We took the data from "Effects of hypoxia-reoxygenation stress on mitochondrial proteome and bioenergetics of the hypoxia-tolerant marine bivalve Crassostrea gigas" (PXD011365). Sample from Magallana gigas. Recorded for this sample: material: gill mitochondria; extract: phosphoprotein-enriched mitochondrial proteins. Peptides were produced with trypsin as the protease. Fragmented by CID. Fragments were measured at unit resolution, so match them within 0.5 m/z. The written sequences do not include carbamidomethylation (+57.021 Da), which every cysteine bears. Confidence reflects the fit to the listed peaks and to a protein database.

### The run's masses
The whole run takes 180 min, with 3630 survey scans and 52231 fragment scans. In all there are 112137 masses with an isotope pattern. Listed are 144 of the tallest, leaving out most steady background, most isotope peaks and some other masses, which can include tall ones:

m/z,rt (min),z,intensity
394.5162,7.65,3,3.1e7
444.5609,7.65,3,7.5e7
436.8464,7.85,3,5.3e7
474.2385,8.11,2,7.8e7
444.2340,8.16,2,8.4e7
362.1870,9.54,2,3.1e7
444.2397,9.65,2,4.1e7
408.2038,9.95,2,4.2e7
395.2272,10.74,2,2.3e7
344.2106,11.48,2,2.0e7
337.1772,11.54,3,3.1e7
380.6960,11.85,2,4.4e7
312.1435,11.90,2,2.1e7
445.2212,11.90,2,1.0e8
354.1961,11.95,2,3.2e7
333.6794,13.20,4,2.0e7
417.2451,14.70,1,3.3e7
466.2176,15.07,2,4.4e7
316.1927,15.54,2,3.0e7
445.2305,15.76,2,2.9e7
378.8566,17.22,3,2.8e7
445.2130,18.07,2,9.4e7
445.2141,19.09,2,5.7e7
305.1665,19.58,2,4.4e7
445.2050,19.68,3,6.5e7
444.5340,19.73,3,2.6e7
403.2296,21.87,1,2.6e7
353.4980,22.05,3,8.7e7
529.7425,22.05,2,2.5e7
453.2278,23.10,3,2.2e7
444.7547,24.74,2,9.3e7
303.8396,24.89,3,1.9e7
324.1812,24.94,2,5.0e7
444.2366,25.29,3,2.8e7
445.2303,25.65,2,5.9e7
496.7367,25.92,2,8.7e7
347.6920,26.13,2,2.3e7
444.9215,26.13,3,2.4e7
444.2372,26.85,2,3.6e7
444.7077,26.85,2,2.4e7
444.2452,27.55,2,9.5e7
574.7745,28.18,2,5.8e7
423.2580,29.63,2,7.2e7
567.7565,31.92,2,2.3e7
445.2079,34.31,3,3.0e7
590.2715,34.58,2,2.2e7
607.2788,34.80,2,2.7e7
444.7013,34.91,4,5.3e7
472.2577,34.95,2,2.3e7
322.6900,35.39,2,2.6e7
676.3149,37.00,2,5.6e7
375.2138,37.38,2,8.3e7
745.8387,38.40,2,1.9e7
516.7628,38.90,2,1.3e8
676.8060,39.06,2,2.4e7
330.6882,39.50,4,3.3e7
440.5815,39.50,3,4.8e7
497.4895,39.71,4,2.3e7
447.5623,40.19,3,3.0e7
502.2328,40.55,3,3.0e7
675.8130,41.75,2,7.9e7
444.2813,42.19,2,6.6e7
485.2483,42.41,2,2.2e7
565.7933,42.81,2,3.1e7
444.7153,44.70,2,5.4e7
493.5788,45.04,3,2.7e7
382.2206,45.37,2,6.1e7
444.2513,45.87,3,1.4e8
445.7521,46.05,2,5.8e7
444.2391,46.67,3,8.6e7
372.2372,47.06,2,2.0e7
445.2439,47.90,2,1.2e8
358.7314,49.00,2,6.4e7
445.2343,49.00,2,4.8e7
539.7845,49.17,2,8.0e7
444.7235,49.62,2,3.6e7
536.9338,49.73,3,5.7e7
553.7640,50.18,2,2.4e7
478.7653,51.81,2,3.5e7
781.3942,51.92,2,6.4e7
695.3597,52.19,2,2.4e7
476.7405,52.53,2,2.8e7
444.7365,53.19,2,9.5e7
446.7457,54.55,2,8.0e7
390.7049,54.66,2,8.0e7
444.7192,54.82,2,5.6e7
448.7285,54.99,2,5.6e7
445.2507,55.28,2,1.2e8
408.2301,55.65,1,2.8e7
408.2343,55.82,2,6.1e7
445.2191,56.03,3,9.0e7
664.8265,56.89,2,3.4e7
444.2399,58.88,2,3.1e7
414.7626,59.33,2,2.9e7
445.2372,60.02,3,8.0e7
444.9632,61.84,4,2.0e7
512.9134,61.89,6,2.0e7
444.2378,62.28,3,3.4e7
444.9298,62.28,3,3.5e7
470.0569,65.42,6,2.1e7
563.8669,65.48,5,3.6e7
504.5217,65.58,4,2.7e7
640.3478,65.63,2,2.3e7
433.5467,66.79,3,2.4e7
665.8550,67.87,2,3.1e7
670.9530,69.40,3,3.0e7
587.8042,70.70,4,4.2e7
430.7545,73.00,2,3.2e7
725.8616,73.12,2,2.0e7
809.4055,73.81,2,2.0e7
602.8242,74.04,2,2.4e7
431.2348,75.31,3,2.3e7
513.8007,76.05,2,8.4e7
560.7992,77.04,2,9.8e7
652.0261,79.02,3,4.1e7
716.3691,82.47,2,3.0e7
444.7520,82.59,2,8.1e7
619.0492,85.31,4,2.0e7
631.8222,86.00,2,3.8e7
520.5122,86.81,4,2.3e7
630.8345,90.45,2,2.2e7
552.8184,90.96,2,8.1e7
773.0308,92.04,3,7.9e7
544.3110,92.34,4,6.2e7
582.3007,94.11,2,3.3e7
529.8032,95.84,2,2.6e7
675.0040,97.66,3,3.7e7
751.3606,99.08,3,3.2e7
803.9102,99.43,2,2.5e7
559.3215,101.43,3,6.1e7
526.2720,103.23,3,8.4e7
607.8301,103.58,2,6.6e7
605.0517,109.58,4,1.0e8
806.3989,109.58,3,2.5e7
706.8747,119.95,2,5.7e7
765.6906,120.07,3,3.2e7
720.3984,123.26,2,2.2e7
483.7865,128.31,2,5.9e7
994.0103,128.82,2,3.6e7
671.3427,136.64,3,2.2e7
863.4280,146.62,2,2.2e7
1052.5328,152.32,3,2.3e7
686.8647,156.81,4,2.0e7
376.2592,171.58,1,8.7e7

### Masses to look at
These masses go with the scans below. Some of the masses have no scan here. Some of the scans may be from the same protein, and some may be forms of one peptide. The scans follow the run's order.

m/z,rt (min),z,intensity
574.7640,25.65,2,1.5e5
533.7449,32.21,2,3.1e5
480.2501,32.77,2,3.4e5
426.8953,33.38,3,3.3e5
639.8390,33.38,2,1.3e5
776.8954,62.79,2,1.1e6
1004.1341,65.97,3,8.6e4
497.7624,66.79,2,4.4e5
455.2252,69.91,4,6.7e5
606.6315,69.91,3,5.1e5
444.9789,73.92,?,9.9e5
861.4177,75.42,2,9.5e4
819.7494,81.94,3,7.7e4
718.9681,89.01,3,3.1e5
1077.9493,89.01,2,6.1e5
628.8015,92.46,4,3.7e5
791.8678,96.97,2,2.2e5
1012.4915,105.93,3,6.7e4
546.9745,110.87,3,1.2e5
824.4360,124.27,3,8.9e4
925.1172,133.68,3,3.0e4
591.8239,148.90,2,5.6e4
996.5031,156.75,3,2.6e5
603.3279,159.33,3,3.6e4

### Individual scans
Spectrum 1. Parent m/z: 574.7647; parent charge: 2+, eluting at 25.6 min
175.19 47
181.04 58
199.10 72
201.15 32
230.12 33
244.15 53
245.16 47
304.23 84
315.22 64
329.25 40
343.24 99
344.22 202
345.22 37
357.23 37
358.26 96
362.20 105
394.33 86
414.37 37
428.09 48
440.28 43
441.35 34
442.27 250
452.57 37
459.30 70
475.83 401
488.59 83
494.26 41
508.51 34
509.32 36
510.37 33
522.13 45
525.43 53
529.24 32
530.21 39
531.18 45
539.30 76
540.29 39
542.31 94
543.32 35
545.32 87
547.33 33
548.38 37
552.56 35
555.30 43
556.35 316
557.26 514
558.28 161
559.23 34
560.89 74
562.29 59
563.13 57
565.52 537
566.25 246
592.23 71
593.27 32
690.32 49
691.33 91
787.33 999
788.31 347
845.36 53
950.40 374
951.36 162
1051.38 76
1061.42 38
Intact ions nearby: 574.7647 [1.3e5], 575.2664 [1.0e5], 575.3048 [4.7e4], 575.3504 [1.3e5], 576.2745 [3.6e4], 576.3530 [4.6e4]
Peak annotations: nothing assigned
Top candidate: not identified

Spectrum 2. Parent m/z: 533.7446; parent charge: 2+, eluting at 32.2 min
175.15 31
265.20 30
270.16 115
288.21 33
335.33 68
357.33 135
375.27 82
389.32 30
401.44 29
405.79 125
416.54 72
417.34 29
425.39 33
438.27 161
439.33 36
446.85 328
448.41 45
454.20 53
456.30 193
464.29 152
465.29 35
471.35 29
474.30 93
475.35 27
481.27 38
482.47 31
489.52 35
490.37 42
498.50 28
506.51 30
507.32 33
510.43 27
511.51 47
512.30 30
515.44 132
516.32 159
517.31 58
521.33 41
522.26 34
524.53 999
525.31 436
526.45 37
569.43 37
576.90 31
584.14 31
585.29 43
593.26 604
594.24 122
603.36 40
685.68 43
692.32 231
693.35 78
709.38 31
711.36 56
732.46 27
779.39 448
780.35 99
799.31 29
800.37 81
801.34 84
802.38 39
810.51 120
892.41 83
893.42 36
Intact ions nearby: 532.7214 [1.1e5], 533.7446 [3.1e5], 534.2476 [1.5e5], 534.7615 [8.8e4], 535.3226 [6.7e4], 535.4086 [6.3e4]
Peak annotations:
335.33	y2 +CR
464.29	y3 +E
593.26	y4 +E
692.32	y5 +V
779.39	y6 +S
446.85	y7++ +L
288.21	b3 +SSL
375.27	b4 +S
474.30	b5 +V
603.36	b6 +E
732.46	b7 +E
270.16	b3-H2O
456.30	b5-H2O
585.29	b6-H2O
892.41	b8 or y7
524.53	prec-H2O++
465.29	y3 isotope
475.35	b5 isotope
594.24	y4 isotope
693.35	y5 isotope
780.35	y6 isotope
Top candidate: SSLSVEECR
Est. probability: 99%
Could also be: nothing close
Protein: 15 kDa selenoprotein (A0A8W8HSY3, Magallana gigas)

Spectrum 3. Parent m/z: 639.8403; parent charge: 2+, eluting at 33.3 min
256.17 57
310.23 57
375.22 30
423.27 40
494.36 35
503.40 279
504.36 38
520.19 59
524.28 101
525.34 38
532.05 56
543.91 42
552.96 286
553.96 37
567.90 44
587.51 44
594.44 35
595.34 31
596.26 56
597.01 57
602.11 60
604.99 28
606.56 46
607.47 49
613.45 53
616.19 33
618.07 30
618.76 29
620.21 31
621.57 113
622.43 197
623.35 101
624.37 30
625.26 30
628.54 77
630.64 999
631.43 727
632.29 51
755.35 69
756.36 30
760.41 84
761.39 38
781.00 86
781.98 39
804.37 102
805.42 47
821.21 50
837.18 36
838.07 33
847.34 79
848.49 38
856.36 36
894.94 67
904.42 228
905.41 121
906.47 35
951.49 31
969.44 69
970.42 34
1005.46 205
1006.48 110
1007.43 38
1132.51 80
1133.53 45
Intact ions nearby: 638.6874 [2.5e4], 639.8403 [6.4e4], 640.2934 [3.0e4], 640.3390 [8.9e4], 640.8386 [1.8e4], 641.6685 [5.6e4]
Peak annotations:
310.23	y2 +YK
423.27	y3 +L
524.28	y4 +T
623.35	y5 +V
760.41	y6 +H
847.34	y7 +S
904.42	y8 +G
1005.46	y9 +T
503.40	y9++
552.96	y10++ +V
596.26	y11++ +S
375.22	b4
755.35	b8
856.36	b9 +T
969.44	b10 +L
1132.51	b11 +Y
256.17	b3-H2O
951.49	b10-H2O
630.64	prec-H2O++
525.34	y4 isotope
624.37	y5 isotope
756.36	b8 isotope
761.39	y6 isotope
848.49	y7 isotope
905.41	y8 isotope
970.42	b10 isotope
1006.48	y9 isotope
1133.53	b11 isotope
Top candidate: SSVTGSHVTLYK
Est. probability: 99%
Could also be: nothing close
Protein: TGS domain-containing protein (A0A8W8KTS4, Magallana gigas)

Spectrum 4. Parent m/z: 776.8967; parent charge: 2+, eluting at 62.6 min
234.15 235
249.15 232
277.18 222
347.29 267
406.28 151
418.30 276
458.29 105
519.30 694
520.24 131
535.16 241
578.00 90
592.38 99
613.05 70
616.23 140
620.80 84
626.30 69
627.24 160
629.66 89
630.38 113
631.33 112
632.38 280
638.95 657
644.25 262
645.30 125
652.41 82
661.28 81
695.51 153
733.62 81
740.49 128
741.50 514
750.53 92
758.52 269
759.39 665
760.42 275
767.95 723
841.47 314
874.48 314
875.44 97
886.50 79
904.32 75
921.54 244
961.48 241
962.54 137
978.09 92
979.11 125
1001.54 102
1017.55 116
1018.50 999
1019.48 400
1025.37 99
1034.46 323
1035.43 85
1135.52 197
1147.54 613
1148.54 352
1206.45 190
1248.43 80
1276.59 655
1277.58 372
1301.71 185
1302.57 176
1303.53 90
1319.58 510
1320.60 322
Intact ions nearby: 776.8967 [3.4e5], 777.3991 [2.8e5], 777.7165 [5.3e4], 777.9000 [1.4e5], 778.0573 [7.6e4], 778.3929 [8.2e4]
Peak annotations:
234.15	y2 +SK
347.29	y3 +I
418.30	y4 +A
519.30	y5 +T
632.38	y6 +I
760.42	y7 +Q
874.48	y8 +N
961.48	y9 +S
1018.50	y10 +G
1147.54	y11 +E
1276.59	y12 +E
638.95	y12++
695.51	y13++ +I
277.18	b2 +YI
406.28	b3 +E
535.16	b4 +E
592.38	b5 +G
1034.46	b9
1135.52	b10 +T
1206.45	b11 +A
1319.58	b12 +I
1001.54	y10-NH3
661.28	b6-H2O
904.32	b8-NH3
1301.71	b12-H2O
249.15	a2
767.95	prec-H2O++
520.24	y5 isotope
875.44	y8 isotope
962.54	y9 isotope
1019.48	y10 isotope
1035.43	b9 isotope
1148.54	y11 isotope
1277.58	y12 isotope
1320.60	b12 isotope
Top candidate: YIEEGSNQITAISK
Est. probability: 99%
Could also be: nothing close
Protein: Choline transporter-like protein 1 (A0A8W8L2E3, Magallana gigas)

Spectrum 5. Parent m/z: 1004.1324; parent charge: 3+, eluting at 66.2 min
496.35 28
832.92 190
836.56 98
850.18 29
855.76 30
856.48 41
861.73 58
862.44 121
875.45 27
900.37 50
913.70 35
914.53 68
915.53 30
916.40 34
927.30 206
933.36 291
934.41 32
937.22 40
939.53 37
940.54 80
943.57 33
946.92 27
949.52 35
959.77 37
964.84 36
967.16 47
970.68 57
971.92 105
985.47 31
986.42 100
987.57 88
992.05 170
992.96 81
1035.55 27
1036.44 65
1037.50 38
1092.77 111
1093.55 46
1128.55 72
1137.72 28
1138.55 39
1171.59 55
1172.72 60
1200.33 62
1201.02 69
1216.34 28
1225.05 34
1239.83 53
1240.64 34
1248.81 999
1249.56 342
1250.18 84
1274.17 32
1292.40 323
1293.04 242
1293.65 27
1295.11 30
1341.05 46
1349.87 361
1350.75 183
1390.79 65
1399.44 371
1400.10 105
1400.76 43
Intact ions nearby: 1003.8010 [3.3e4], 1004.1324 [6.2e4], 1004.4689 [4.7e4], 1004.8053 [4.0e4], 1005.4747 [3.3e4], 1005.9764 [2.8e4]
Peak annotations:
949.52	y8
1036.44	y9 +S
1137.72	y10 +T
914.53	y15++
971.92	y16++ +N[Deamidated]
1092.77	y18++ +NQ
1128.55	y19++ +A
1248.81	y22++ +PGS
1292.40	y23++ +S
862.44	y23+++
1349.87	y24++ +D
1399.44	y25++ +V
940.54	b10
1274.17	b23++
496.35	b5-H2O
836.56	y14++ or y7
1037.50	y9 isotope
Top candidate: VLVDSPGSANQN[Deamidated]RPNCYTSIQEDTSEK
Est. probability: 50%
Could also be: VLVDSPGSANQNRPN[Deamidated]CYTSIQEDTSEK, 15%; VLVDSPGSAN[Deamidated]QNRPNCYTSIQEDTSEK, 10%; VLVDSPGSANQNRPNCYTSIQEDTSEK at M+1, 5%
Protein: ABC-type glutathione-S-conjugate transporter (A0A8W8NMJ2, Magallana gigas)

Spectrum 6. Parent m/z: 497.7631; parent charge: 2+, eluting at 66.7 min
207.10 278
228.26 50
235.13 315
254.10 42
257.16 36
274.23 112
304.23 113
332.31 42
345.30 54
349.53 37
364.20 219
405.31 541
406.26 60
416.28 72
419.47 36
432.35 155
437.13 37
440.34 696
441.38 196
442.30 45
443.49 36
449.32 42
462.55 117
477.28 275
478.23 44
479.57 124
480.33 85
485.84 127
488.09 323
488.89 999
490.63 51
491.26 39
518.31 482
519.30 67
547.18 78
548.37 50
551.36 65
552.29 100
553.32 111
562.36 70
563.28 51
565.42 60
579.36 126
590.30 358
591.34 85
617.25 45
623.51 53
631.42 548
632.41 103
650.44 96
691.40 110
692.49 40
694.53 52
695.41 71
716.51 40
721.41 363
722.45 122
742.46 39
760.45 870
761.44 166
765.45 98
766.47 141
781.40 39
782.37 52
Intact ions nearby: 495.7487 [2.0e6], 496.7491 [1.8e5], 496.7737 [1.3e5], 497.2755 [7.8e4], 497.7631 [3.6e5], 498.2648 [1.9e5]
Peak annotations:
304.23	y2 +ER
405.31	y3 +T
518.31	y4 +L
631.42	y5 +L
760.45	y6 +E
462.55	y7++ +Y
235.13	b2 +AY
364.20	b3 +E
477.28	b4 +L
590.30	b5 +L
691.40	b6 +T
742.46	y6-H2O
207.10	a2
449.32	a4
562.36	a5
488.89	prec-H2O++
406.26	y3 isotope
478.23	b4 isotope
519.30	y4 isotope
591.34	b5 isotope
632.41	y5 isotope
692.49	b6 isotope
761.44	y6 isotope
Top candidate: AYELLTER
Est. probability: 99%
Could also be: nothing close
Protein: TGS domain-containing protein (A0A8W8KTS4, Magallana gigas)

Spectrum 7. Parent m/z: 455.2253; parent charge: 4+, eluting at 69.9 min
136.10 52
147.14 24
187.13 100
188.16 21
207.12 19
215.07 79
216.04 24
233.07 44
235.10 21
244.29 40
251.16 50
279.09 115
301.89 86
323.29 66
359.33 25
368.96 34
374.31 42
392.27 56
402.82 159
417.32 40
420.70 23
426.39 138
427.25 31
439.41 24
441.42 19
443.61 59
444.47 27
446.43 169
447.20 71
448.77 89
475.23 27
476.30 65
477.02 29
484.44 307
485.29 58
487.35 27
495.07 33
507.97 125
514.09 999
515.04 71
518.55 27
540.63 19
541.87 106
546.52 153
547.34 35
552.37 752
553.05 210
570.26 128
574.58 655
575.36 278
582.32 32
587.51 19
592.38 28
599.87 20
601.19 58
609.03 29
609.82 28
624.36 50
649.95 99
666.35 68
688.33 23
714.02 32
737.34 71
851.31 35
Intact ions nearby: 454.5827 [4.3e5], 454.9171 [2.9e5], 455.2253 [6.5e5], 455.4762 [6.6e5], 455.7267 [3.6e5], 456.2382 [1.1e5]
Peak annotations:
147.14	y1 +K
374.31	y3 +VK
487.35	y4 +L
301.89	y5++ +D
402.82	y7++ +SD
484.44	y8++ +Y
541.87	y9++ +D
592.38	y10++ +T
649.95	y11++ +D
514.09	y13+++ +IK
552.37	y14+++ +D
279.09	b2 +YD
392.27	b3 +I
851.31	b7
426.39	b7++
507.97	b8++ +Y
666.35	b11++ +SDD
251.16	a2
Top candidate: YDIKDTDYSDDLVKK
Est. probability: 99%
Could also be: nothing close
Protein: Choline transporter-like protein 1 (A0A8W8L2E3, Magallana gigas)

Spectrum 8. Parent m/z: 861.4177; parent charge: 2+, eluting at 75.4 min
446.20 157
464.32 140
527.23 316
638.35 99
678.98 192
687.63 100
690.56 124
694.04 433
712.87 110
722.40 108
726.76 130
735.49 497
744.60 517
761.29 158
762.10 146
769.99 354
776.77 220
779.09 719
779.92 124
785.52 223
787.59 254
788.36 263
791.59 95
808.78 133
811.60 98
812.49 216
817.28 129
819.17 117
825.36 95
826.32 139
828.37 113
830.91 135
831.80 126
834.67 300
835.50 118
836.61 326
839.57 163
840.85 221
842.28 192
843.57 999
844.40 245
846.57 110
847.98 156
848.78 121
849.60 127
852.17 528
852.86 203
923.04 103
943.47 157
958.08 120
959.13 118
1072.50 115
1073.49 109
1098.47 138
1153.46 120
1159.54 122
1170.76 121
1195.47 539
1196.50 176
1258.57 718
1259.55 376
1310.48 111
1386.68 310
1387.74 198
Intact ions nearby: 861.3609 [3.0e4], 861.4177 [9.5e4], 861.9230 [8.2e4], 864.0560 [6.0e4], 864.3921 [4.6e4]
Peak annotations:
1098.47	y9
1195.47	y10 +P
1310.48	y11 +D
527.23	b5
943.47	b8 +PYR
1072.50	b9 +E
1159.54	b10 +S
1258.57	b11 +V
1386.68	b12 +Q
694.04	b12++
744.60	b13++ +T
761.29	y7-H2O
852.17	prec-H2O++
1196.50	y10 isotope
1259.55	b11 isotope
1387.74	b12 isotope
Top candidate: IGLQDPYRESVQTSE
Est. probability: 99%
Could also be: nothing close
Protein: TGS domain-containing protein (A0A8W8KTS4, Magallana gigas)

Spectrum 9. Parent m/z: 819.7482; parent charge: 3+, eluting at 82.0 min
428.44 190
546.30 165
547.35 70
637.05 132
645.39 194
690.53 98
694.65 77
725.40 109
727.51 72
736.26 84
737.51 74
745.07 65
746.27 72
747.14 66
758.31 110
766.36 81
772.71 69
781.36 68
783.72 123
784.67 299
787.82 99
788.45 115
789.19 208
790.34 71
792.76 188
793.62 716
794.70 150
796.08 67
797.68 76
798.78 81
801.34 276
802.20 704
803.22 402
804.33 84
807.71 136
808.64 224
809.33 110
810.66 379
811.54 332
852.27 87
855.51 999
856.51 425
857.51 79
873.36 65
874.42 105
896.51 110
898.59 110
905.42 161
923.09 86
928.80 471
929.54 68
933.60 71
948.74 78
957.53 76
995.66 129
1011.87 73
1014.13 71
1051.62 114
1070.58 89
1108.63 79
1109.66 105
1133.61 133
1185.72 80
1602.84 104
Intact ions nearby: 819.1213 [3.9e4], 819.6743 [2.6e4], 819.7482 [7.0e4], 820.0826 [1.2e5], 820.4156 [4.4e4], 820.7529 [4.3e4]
Peak annotations:
546.30	y5
645.39	y6 +V
855.51	y8 +PI
428.44	y8++
1070.58	y10 +SQ
1185.72	y11 +D
781.36	y14++ +VNY
1051.62	y19++
896.51	b8
995.66	b9 +V
1109.66	b10 +N
637.05	b11++ +Y
694.65	b12++ +D
1602.84	b14 +SQ
802.20	b14++
766.36	b7-NH3
547.35	y5 isotope
856.51	y8 isotope
Top candidate: NKLPNESIVNYDSQPIVNAADR
Est. probability: 99%
Could also be: nothing close
Protein: FAD synthase (A0A8W8NDP4, Magallana gigas)

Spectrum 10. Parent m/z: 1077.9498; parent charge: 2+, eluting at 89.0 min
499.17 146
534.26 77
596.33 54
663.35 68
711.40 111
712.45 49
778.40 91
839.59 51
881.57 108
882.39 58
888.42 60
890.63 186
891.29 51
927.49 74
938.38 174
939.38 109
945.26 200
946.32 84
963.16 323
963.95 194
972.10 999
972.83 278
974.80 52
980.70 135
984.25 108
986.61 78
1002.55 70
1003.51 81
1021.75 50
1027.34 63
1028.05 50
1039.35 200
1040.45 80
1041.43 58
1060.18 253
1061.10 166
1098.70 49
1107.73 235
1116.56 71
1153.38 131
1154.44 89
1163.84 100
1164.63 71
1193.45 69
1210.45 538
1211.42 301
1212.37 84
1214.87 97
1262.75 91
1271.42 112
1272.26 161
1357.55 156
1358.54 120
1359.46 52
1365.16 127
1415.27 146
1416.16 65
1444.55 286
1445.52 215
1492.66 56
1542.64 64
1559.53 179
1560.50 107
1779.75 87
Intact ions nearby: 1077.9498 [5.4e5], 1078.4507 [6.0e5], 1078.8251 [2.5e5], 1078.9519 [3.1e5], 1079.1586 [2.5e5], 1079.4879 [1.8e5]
Peak annotations:
534.26	y5
663.35	y6 +E
778.40	y7 +D
938.38	y8 +C
1039.35	y9 +T
1153.38	y10 +N
1210.45	y11 +G
1357.55	y12 +F
1444.55	y13 +S
1559.53	y14 +D
1779.75	y16 +GY
890.63	y16++
972.10	y17++ +Y
596.33	b5
711.40	b6 +D
945.26	b8 +SF
1002.55	b9 +G
1116.56	b10 +N
1492.66	b13 +TCD
1193.45	y11-NH3
1542.64	y14-NH3
963.16	y17-H2O++
927.49	b8-H2O
712.45	b6 isotope
939.38	y8 isotope
946.32	b8 isotope
1040.45	y9 isotope
1154.44	y10 isotope
1211.42	y11 isotope
1358.54	y12 isotope
1445.52	y13 isotope
1560.50	y14 isotope
Top candidate: LVYGYDSFGNTCDEDNTGK
Est. probability: 99%
Could also be: nothing close
Protein: Choline transporter-like protein 1 (A0A8W8L2E3, Magallana gigas)

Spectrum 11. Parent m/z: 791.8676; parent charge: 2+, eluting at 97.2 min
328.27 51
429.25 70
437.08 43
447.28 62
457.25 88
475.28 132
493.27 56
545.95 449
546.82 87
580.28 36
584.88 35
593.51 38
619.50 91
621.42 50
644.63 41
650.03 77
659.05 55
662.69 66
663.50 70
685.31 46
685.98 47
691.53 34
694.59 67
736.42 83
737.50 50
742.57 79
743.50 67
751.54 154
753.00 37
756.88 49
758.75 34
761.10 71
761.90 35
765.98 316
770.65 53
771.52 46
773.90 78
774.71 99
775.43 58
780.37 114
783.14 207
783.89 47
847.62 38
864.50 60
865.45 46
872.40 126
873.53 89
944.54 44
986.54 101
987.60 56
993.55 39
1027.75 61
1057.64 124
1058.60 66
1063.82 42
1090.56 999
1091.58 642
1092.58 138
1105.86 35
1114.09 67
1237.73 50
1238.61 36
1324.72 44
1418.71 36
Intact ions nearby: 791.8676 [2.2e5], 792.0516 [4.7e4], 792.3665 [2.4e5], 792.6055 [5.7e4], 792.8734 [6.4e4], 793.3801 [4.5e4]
Peak annotations:
621.42	y5
736.42	y6 +D
864.50	y7 +Q
993.55	y8 +E
1090.56	y9 +P
545.95	y9++
1237.73	y10 +F
619.50	y10++
1324.72	y11 +S
493.27	b4
457.25	y4-NH3
475.28	b4-H2O
1418.71	b12-H2O
783.14	prec-H2O++
737.50	y6 isotope
1091.58	y9 isotope
Top candidate: EESFPEQDFEVVK
Est. probability: 99%
Could also be: nothing close
Protein: RNA-dependent RNA polymerase (CGI_10026720, K1QZ50, Magallana gigas)

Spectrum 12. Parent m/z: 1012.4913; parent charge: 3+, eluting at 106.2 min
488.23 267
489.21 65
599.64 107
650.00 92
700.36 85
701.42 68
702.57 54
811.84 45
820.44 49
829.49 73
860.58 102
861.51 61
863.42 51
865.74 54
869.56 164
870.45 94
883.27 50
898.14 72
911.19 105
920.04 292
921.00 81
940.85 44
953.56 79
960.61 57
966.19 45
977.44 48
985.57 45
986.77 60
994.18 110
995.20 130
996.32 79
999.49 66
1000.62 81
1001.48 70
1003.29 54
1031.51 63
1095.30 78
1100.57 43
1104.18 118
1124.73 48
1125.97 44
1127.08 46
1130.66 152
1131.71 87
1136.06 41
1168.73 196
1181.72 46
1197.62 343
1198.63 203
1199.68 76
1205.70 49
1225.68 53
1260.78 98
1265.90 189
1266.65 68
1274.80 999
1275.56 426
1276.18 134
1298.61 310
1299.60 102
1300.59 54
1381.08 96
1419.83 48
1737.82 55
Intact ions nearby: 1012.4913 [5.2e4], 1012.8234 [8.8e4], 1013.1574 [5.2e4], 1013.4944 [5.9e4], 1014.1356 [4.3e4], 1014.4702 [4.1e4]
Peak annotations:
488.23	y4
829.49	y7 +QNV
999.49	y9 +GL
1100.57	y10 +T
1197.62	y11 +P
599.64	y11++
1298.61	y12 +T
650.00	y12++
953.56	y17++
1168.73	y21++
700.36	b6
960.61	b8 +PY
1031.51	b9 +A
1130.66	b10 +V
1737.82	b15
869.56	b15++
920.04	b16++ +T
1104.18	b20++
1274.80	b23++ +QNV
1381.08	b25++ +PD
994.18	y18-H2O++
860.58	b15-H2O++
911.19	b16-H2O++
489.21	y4 isotope
1131.71	b10 isotope
1198.63	y11 isotope
1299.60	y12 isotope
Top candidate: SDIDRIPYAVCTCSVTPTGLQNVPDTR
Est. probability: 90%
Could also be: nothing close
Protein: Uncharacterized protein (A0A8W8K7S6, Magallana gigas)

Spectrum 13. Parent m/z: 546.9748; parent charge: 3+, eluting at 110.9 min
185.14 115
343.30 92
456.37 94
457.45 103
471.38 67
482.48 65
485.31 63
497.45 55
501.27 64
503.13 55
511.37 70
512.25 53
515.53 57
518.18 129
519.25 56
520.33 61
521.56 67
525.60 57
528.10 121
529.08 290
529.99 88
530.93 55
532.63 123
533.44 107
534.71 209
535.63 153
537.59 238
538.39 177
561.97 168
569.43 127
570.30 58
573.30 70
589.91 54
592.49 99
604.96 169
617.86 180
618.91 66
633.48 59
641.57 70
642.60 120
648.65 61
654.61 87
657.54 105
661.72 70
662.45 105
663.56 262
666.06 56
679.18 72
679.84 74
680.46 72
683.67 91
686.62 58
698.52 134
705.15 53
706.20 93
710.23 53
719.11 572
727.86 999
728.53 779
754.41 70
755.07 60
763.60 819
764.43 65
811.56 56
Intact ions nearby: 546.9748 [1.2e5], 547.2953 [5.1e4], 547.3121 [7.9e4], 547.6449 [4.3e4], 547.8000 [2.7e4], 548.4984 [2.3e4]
Peak annotations:
343.30	y3 +PVK
456.37	y4 +L
569.43	y5 +L
698.52	y6 +E
811.56	y7 +L
521.56	y9++ +TE
589.91	y10++ +H
663.56	y11++ +F
727.86	y12++ +E
763.60	y13++ +A
185.14	b2 +LA
592.49	b10++
680.46	y6-H2O
719.11	y12-H2O++
570.30	y5 isotope
Top candidate: LAEFHTELELLPVK
Est. probability: 99%
Could also be: nothing close
Protein: 26S proteasome non-ATPase regulatory subunit 8 (CGI_10014835, K1QVR0, Magallana gigas)

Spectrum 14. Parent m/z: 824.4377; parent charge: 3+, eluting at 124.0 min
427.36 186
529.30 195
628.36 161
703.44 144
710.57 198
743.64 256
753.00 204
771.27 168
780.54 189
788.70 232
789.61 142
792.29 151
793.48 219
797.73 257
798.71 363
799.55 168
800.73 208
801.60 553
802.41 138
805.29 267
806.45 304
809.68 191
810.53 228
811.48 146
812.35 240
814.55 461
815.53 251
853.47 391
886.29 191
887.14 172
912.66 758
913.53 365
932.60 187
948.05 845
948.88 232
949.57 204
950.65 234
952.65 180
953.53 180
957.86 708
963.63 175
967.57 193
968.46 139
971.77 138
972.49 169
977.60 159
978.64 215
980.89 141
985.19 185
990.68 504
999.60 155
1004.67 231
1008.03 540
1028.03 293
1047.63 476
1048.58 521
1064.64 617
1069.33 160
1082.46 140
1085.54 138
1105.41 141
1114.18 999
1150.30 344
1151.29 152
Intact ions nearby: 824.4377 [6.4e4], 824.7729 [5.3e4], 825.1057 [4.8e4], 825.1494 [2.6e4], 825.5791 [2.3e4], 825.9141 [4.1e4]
Peak annotations:
529.30	y4
628.36	y5 +V
853.47	y7 +PQ
967.57	y8 +N
1082.46	y9 +D
793.48	y13++
950.65	y16++ +QGE
1008.03	y17++ +D
1064.64	y18++ +L
1114.18	y19++ +V
753.00	b13++
949.57	y8-H2O
886.29	b8 or y15++
968.46	y8 isotope
Top candidate: IMVLDQGEVKEFDNPQVLLQR
Est. probability: 99%
Could also be: nothing close
Protein: ABC-type glutathione-S-conjugate transporter (A0A8W8NMJ2, Magallana gigas)

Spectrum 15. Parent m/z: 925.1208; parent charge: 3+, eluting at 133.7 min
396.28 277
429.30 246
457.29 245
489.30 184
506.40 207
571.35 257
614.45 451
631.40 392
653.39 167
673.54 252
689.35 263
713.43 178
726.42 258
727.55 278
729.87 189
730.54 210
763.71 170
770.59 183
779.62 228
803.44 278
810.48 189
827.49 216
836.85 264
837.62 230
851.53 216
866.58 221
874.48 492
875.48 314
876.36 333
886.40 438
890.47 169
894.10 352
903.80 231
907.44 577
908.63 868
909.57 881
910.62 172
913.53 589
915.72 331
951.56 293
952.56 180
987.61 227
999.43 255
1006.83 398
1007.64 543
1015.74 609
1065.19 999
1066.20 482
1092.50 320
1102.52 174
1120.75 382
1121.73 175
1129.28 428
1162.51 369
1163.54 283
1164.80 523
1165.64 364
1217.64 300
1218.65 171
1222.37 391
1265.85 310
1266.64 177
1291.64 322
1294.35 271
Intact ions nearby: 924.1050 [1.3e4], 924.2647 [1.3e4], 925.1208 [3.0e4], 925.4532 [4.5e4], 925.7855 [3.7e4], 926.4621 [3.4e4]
Peak annotations:
489.30	y4
689.35	y6 +SI
803.44	y7 +N
874.48	y8 +A
987.61	y9 +I
1102.52	y10 +D
1217.64	y11 +D
673.54	y12++ +K
729.87	y13++ +L
779.62	y14++ +V
951.56	y17++ +NDD
1015.74	y18++ +Q
1065.19	y19++ +V
1129.28	y20++ +Q
1164.80	y21++ +A
1222.37	y22++ +D
1265.85	y23++ +S
1294.35	y24++ +G
894.10	b16++
827.49	b15-H2O++
836.85	y15++ or b15++
875.48	y8 isotope
1218.65	y11 isotope
Top candidate: WGSDAQVQNDDVLKDDIANSISNLR
Est. probability: 99%
Could also be: nothing close
Protein: MIEAP domain-containing protein (CGI_10019836, K1RLL7, Magallana gigas)

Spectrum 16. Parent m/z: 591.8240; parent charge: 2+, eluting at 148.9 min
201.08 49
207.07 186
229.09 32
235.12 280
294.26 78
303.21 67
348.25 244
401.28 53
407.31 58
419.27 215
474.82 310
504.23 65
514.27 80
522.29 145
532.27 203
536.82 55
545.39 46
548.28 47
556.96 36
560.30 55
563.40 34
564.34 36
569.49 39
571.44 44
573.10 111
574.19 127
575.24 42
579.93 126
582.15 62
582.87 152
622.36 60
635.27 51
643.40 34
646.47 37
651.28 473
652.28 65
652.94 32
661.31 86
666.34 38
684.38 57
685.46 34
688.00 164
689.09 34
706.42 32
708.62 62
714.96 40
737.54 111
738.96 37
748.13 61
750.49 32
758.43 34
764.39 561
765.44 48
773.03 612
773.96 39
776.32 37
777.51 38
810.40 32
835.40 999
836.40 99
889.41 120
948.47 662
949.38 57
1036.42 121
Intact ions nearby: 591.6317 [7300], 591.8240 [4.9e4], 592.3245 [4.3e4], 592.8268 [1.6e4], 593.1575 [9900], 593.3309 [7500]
Peak annotations:
294.26	y2 +FK
407.31	y3 +L
522.29	y4 +D
651.28	y5 +E
764.39	y6 +L
835.40	y7 +A
948.47	y8 +I
474.82	y8++
548.28	y9++ +F
235.12	b2 +SF
348.25	b3 +I
419.27	b4 +A
532.27	b5 +L
661.31	b6 +E
776.32	b7 +D
889.41	b8 +L
1036.42	b9 +F
401.28	b4-H2O
514.27	b5-H2O
643.40	b6-H2O
758.43	b7-H2O
207.07	a2
582.87	prec-H2O++
652.28	y5 isotope
765.44	y6 isotope
836.40	y7 isotope
949.38	y8 isotope
Top candidate: SFIALEDLFK
Est. probability: 99%
Could also be: nothing close
Protein: FAD synthase (A0A8W8NDP4, Magallana gigas)

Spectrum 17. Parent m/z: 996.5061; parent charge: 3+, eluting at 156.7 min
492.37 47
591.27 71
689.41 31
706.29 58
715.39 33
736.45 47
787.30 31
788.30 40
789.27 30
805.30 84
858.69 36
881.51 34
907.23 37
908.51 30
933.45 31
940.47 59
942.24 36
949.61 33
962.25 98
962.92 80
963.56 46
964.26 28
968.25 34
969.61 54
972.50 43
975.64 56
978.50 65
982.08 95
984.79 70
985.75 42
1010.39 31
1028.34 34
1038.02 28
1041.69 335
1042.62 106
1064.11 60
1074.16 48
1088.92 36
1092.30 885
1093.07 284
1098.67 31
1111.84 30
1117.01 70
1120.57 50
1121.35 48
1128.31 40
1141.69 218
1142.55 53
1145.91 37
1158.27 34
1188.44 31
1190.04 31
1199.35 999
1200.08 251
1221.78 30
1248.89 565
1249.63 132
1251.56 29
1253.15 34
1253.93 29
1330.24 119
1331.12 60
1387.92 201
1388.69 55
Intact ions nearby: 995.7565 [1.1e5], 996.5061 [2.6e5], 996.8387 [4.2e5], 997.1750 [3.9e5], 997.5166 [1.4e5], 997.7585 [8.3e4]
Peak annotations:
1120.57	y9
962.25	y16++
1041.69	y18++ +TG
1092.30	y19++ +T
1141.69	y20++ +V
1199.35	y21++ +D
1248.89	y22++ +V
1330.24	y23++ +Y
1387.92	y24++ +D
591.27	b5
706.29	b6 +D
805.30	b7 +V
982.08	y17-H2O++
788.30	b7-NH3
Top candidate: VNDYVDVTTGPLLESTYHLFQFTVTK
Est. probability: 90%
Could also be: nothing close
Protein: TGS domain-containing protein (A0A8W8KTS4, Magallana gigas)

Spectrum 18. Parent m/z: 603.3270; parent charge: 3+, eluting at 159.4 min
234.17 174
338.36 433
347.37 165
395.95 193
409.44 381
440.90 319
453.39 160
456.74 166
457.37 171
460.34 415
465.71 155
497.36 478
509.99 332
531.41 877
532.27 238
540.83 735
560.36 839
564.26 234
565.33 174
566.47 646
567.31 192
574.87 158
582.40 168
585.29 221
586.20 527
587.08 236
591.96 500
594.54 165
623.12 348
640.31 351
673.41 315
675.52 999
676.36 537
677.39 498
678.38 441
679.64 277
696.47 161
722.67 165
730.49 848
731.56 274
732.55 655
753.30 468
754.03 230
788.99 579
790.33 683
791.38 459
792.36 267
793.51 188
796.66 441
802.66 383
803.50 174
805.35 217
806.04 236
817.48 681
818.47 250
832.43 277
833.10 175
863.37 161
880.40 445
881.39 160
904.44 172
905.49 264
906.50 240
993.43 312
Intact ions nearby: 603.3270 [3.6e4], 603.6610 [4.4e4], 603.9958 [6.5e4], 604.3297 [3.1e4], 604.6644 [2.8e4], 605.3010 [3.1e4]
Peak annotations:
675.52	y6
338.36	y6++
790.33	y7 +D
395.95	y7++
566.47	y10++ +DIL
623.12	y11++ +L
679.64	y12++ +I
753.30	y13++ +F
802.66	y14++ +V
564.26	b5
905.49	b8 +LDI
453.39	b8++
509.99	b9++ +L
722.67	b13++
676.36	y6 isotope
Top candidate: GFVFILDILDPVNSMK
Est. probability: 99%
Could also be: nothing close
Protein: Choline transporter-like protein 1 (A0A8W8L2E3, Magallana gigas)

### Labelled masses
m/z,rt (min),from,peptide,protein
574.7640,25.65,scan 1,unlabelled,-
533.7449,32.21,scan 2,SSLSVEECR,15 kDa selenoprotein (A0A8W8HSY3)
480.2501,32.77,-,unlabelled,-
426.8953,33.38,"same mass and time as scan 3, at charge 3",SSVTGSHVTLYK,TGS domain-containing protein (A0A8W8KTS4)
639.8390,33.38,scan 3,SSVTGSHVTLYK,TGS domain-containing protein (A0A8W8KTS4)
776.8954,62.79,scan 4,YIEEGSNQITAISK,Choline transporter-like protein 1 (A0A8W8L2E3)
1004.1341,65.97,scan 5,VLVDSPGSANQN[Deamidated]RPNCYTSIQEDTSEK (modification uncertain),ABC-type glutathione-S-conjugate transporter (A0A8W8NMJ2)
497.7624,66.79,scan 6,AYELLTER,TGS domain-containing protein (A0A8W8KTS4)
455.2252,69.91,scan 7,YDIKDTDYSDDLVKK,Choline transporter-like protein 1 (A0A8W8L2E3)
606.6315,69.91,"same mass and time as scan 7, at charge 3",YDIKDTDYSDDLVKK,Choline transporter-like protein 1 (A0A8W8L2E3)
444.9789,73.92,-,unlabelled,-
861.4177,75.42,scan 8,IGLQDPYRESVQTSE,TGS domain-containing protein (A0A8W8KTS4)
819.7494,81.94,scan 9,NKLPNESIVNYDSQPIVNAADR,FAD synthase (A0A8W8NDP4)
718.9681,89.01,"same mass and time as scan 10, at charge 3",LVYGYDSFGNTCDEDNTGK,Choline transporter-like protein 1 (A0A8W8L2E3)
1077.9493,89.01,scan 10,LVYGYDSFGNTCDEDNTGK,Choline transporter-like protein 1 (A0A8W8L2E3)
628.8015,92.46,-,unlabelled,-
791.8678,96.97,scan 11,EESFPEQDFEVVK,RNA-dependent RNA polymerase (K1QZ50)
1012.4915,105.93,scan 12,SDIDRIPYAVCTCSVTPTGLQNVPDTR,Uncharacterized protein (A0A8W8K7S6)
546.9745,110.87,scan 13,LAEFHTELELLPVK,26S proteasome non-ATPase regulatory subunit 8 (K1QVR0)
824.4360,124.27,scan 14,IMVLDQGEVKEFDNPQVLLQR,ABC-type glutathione-S-conjugate transporter (A0A8W8NMJ2)
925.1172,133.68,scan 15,WGSDAQVQNDDVLKDDIANSISNLR,MIEAP domain-containing protein (K1RLL7)
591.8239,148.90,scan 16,SFIALEDLFK,FAD synthase (A0A8W8NDP4)
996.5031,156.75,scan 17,VNDYVDVTTGPLLESTYHLFQFTVTK,TGS domain-containing protein (A0A8W8KTS4)
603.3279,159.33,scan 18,GFVFILDILDPVNSMK,Choline transporter-like protein 1 (A0A8W8L2E3)

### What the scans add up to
- Scans 3, 6, 8 and 17: 4 peptides of TGS domain-containing protein (A0A8W8KTS4, Magallana gigas). These scans cover residues 253-290, 320-327 and 331-345 of its 345 residues.
- Scans 4, 7, 10 and 18: 4 peptides of Choline transporter-like protein 1 (A0A8W8L2E3, Magallana gigas). These scans cover residues 86-104, 120-135, 166-180 and 816-829 of its 842 residues.
- Scans 5 and 14: 2 peptides of ABC-type glutathione-S-conjugate transporter (A0A8W8NMJ2, Magallana gigas). These scans cover residues 264-290 and 1504-1524 of its 1539 residues.
- Scans 9 and 16: 2 peptides of FAD synthase (A0A8W8NDP4, Magallana gigas). These scans cover residues 163-172 and 243-264 of its 489 residues.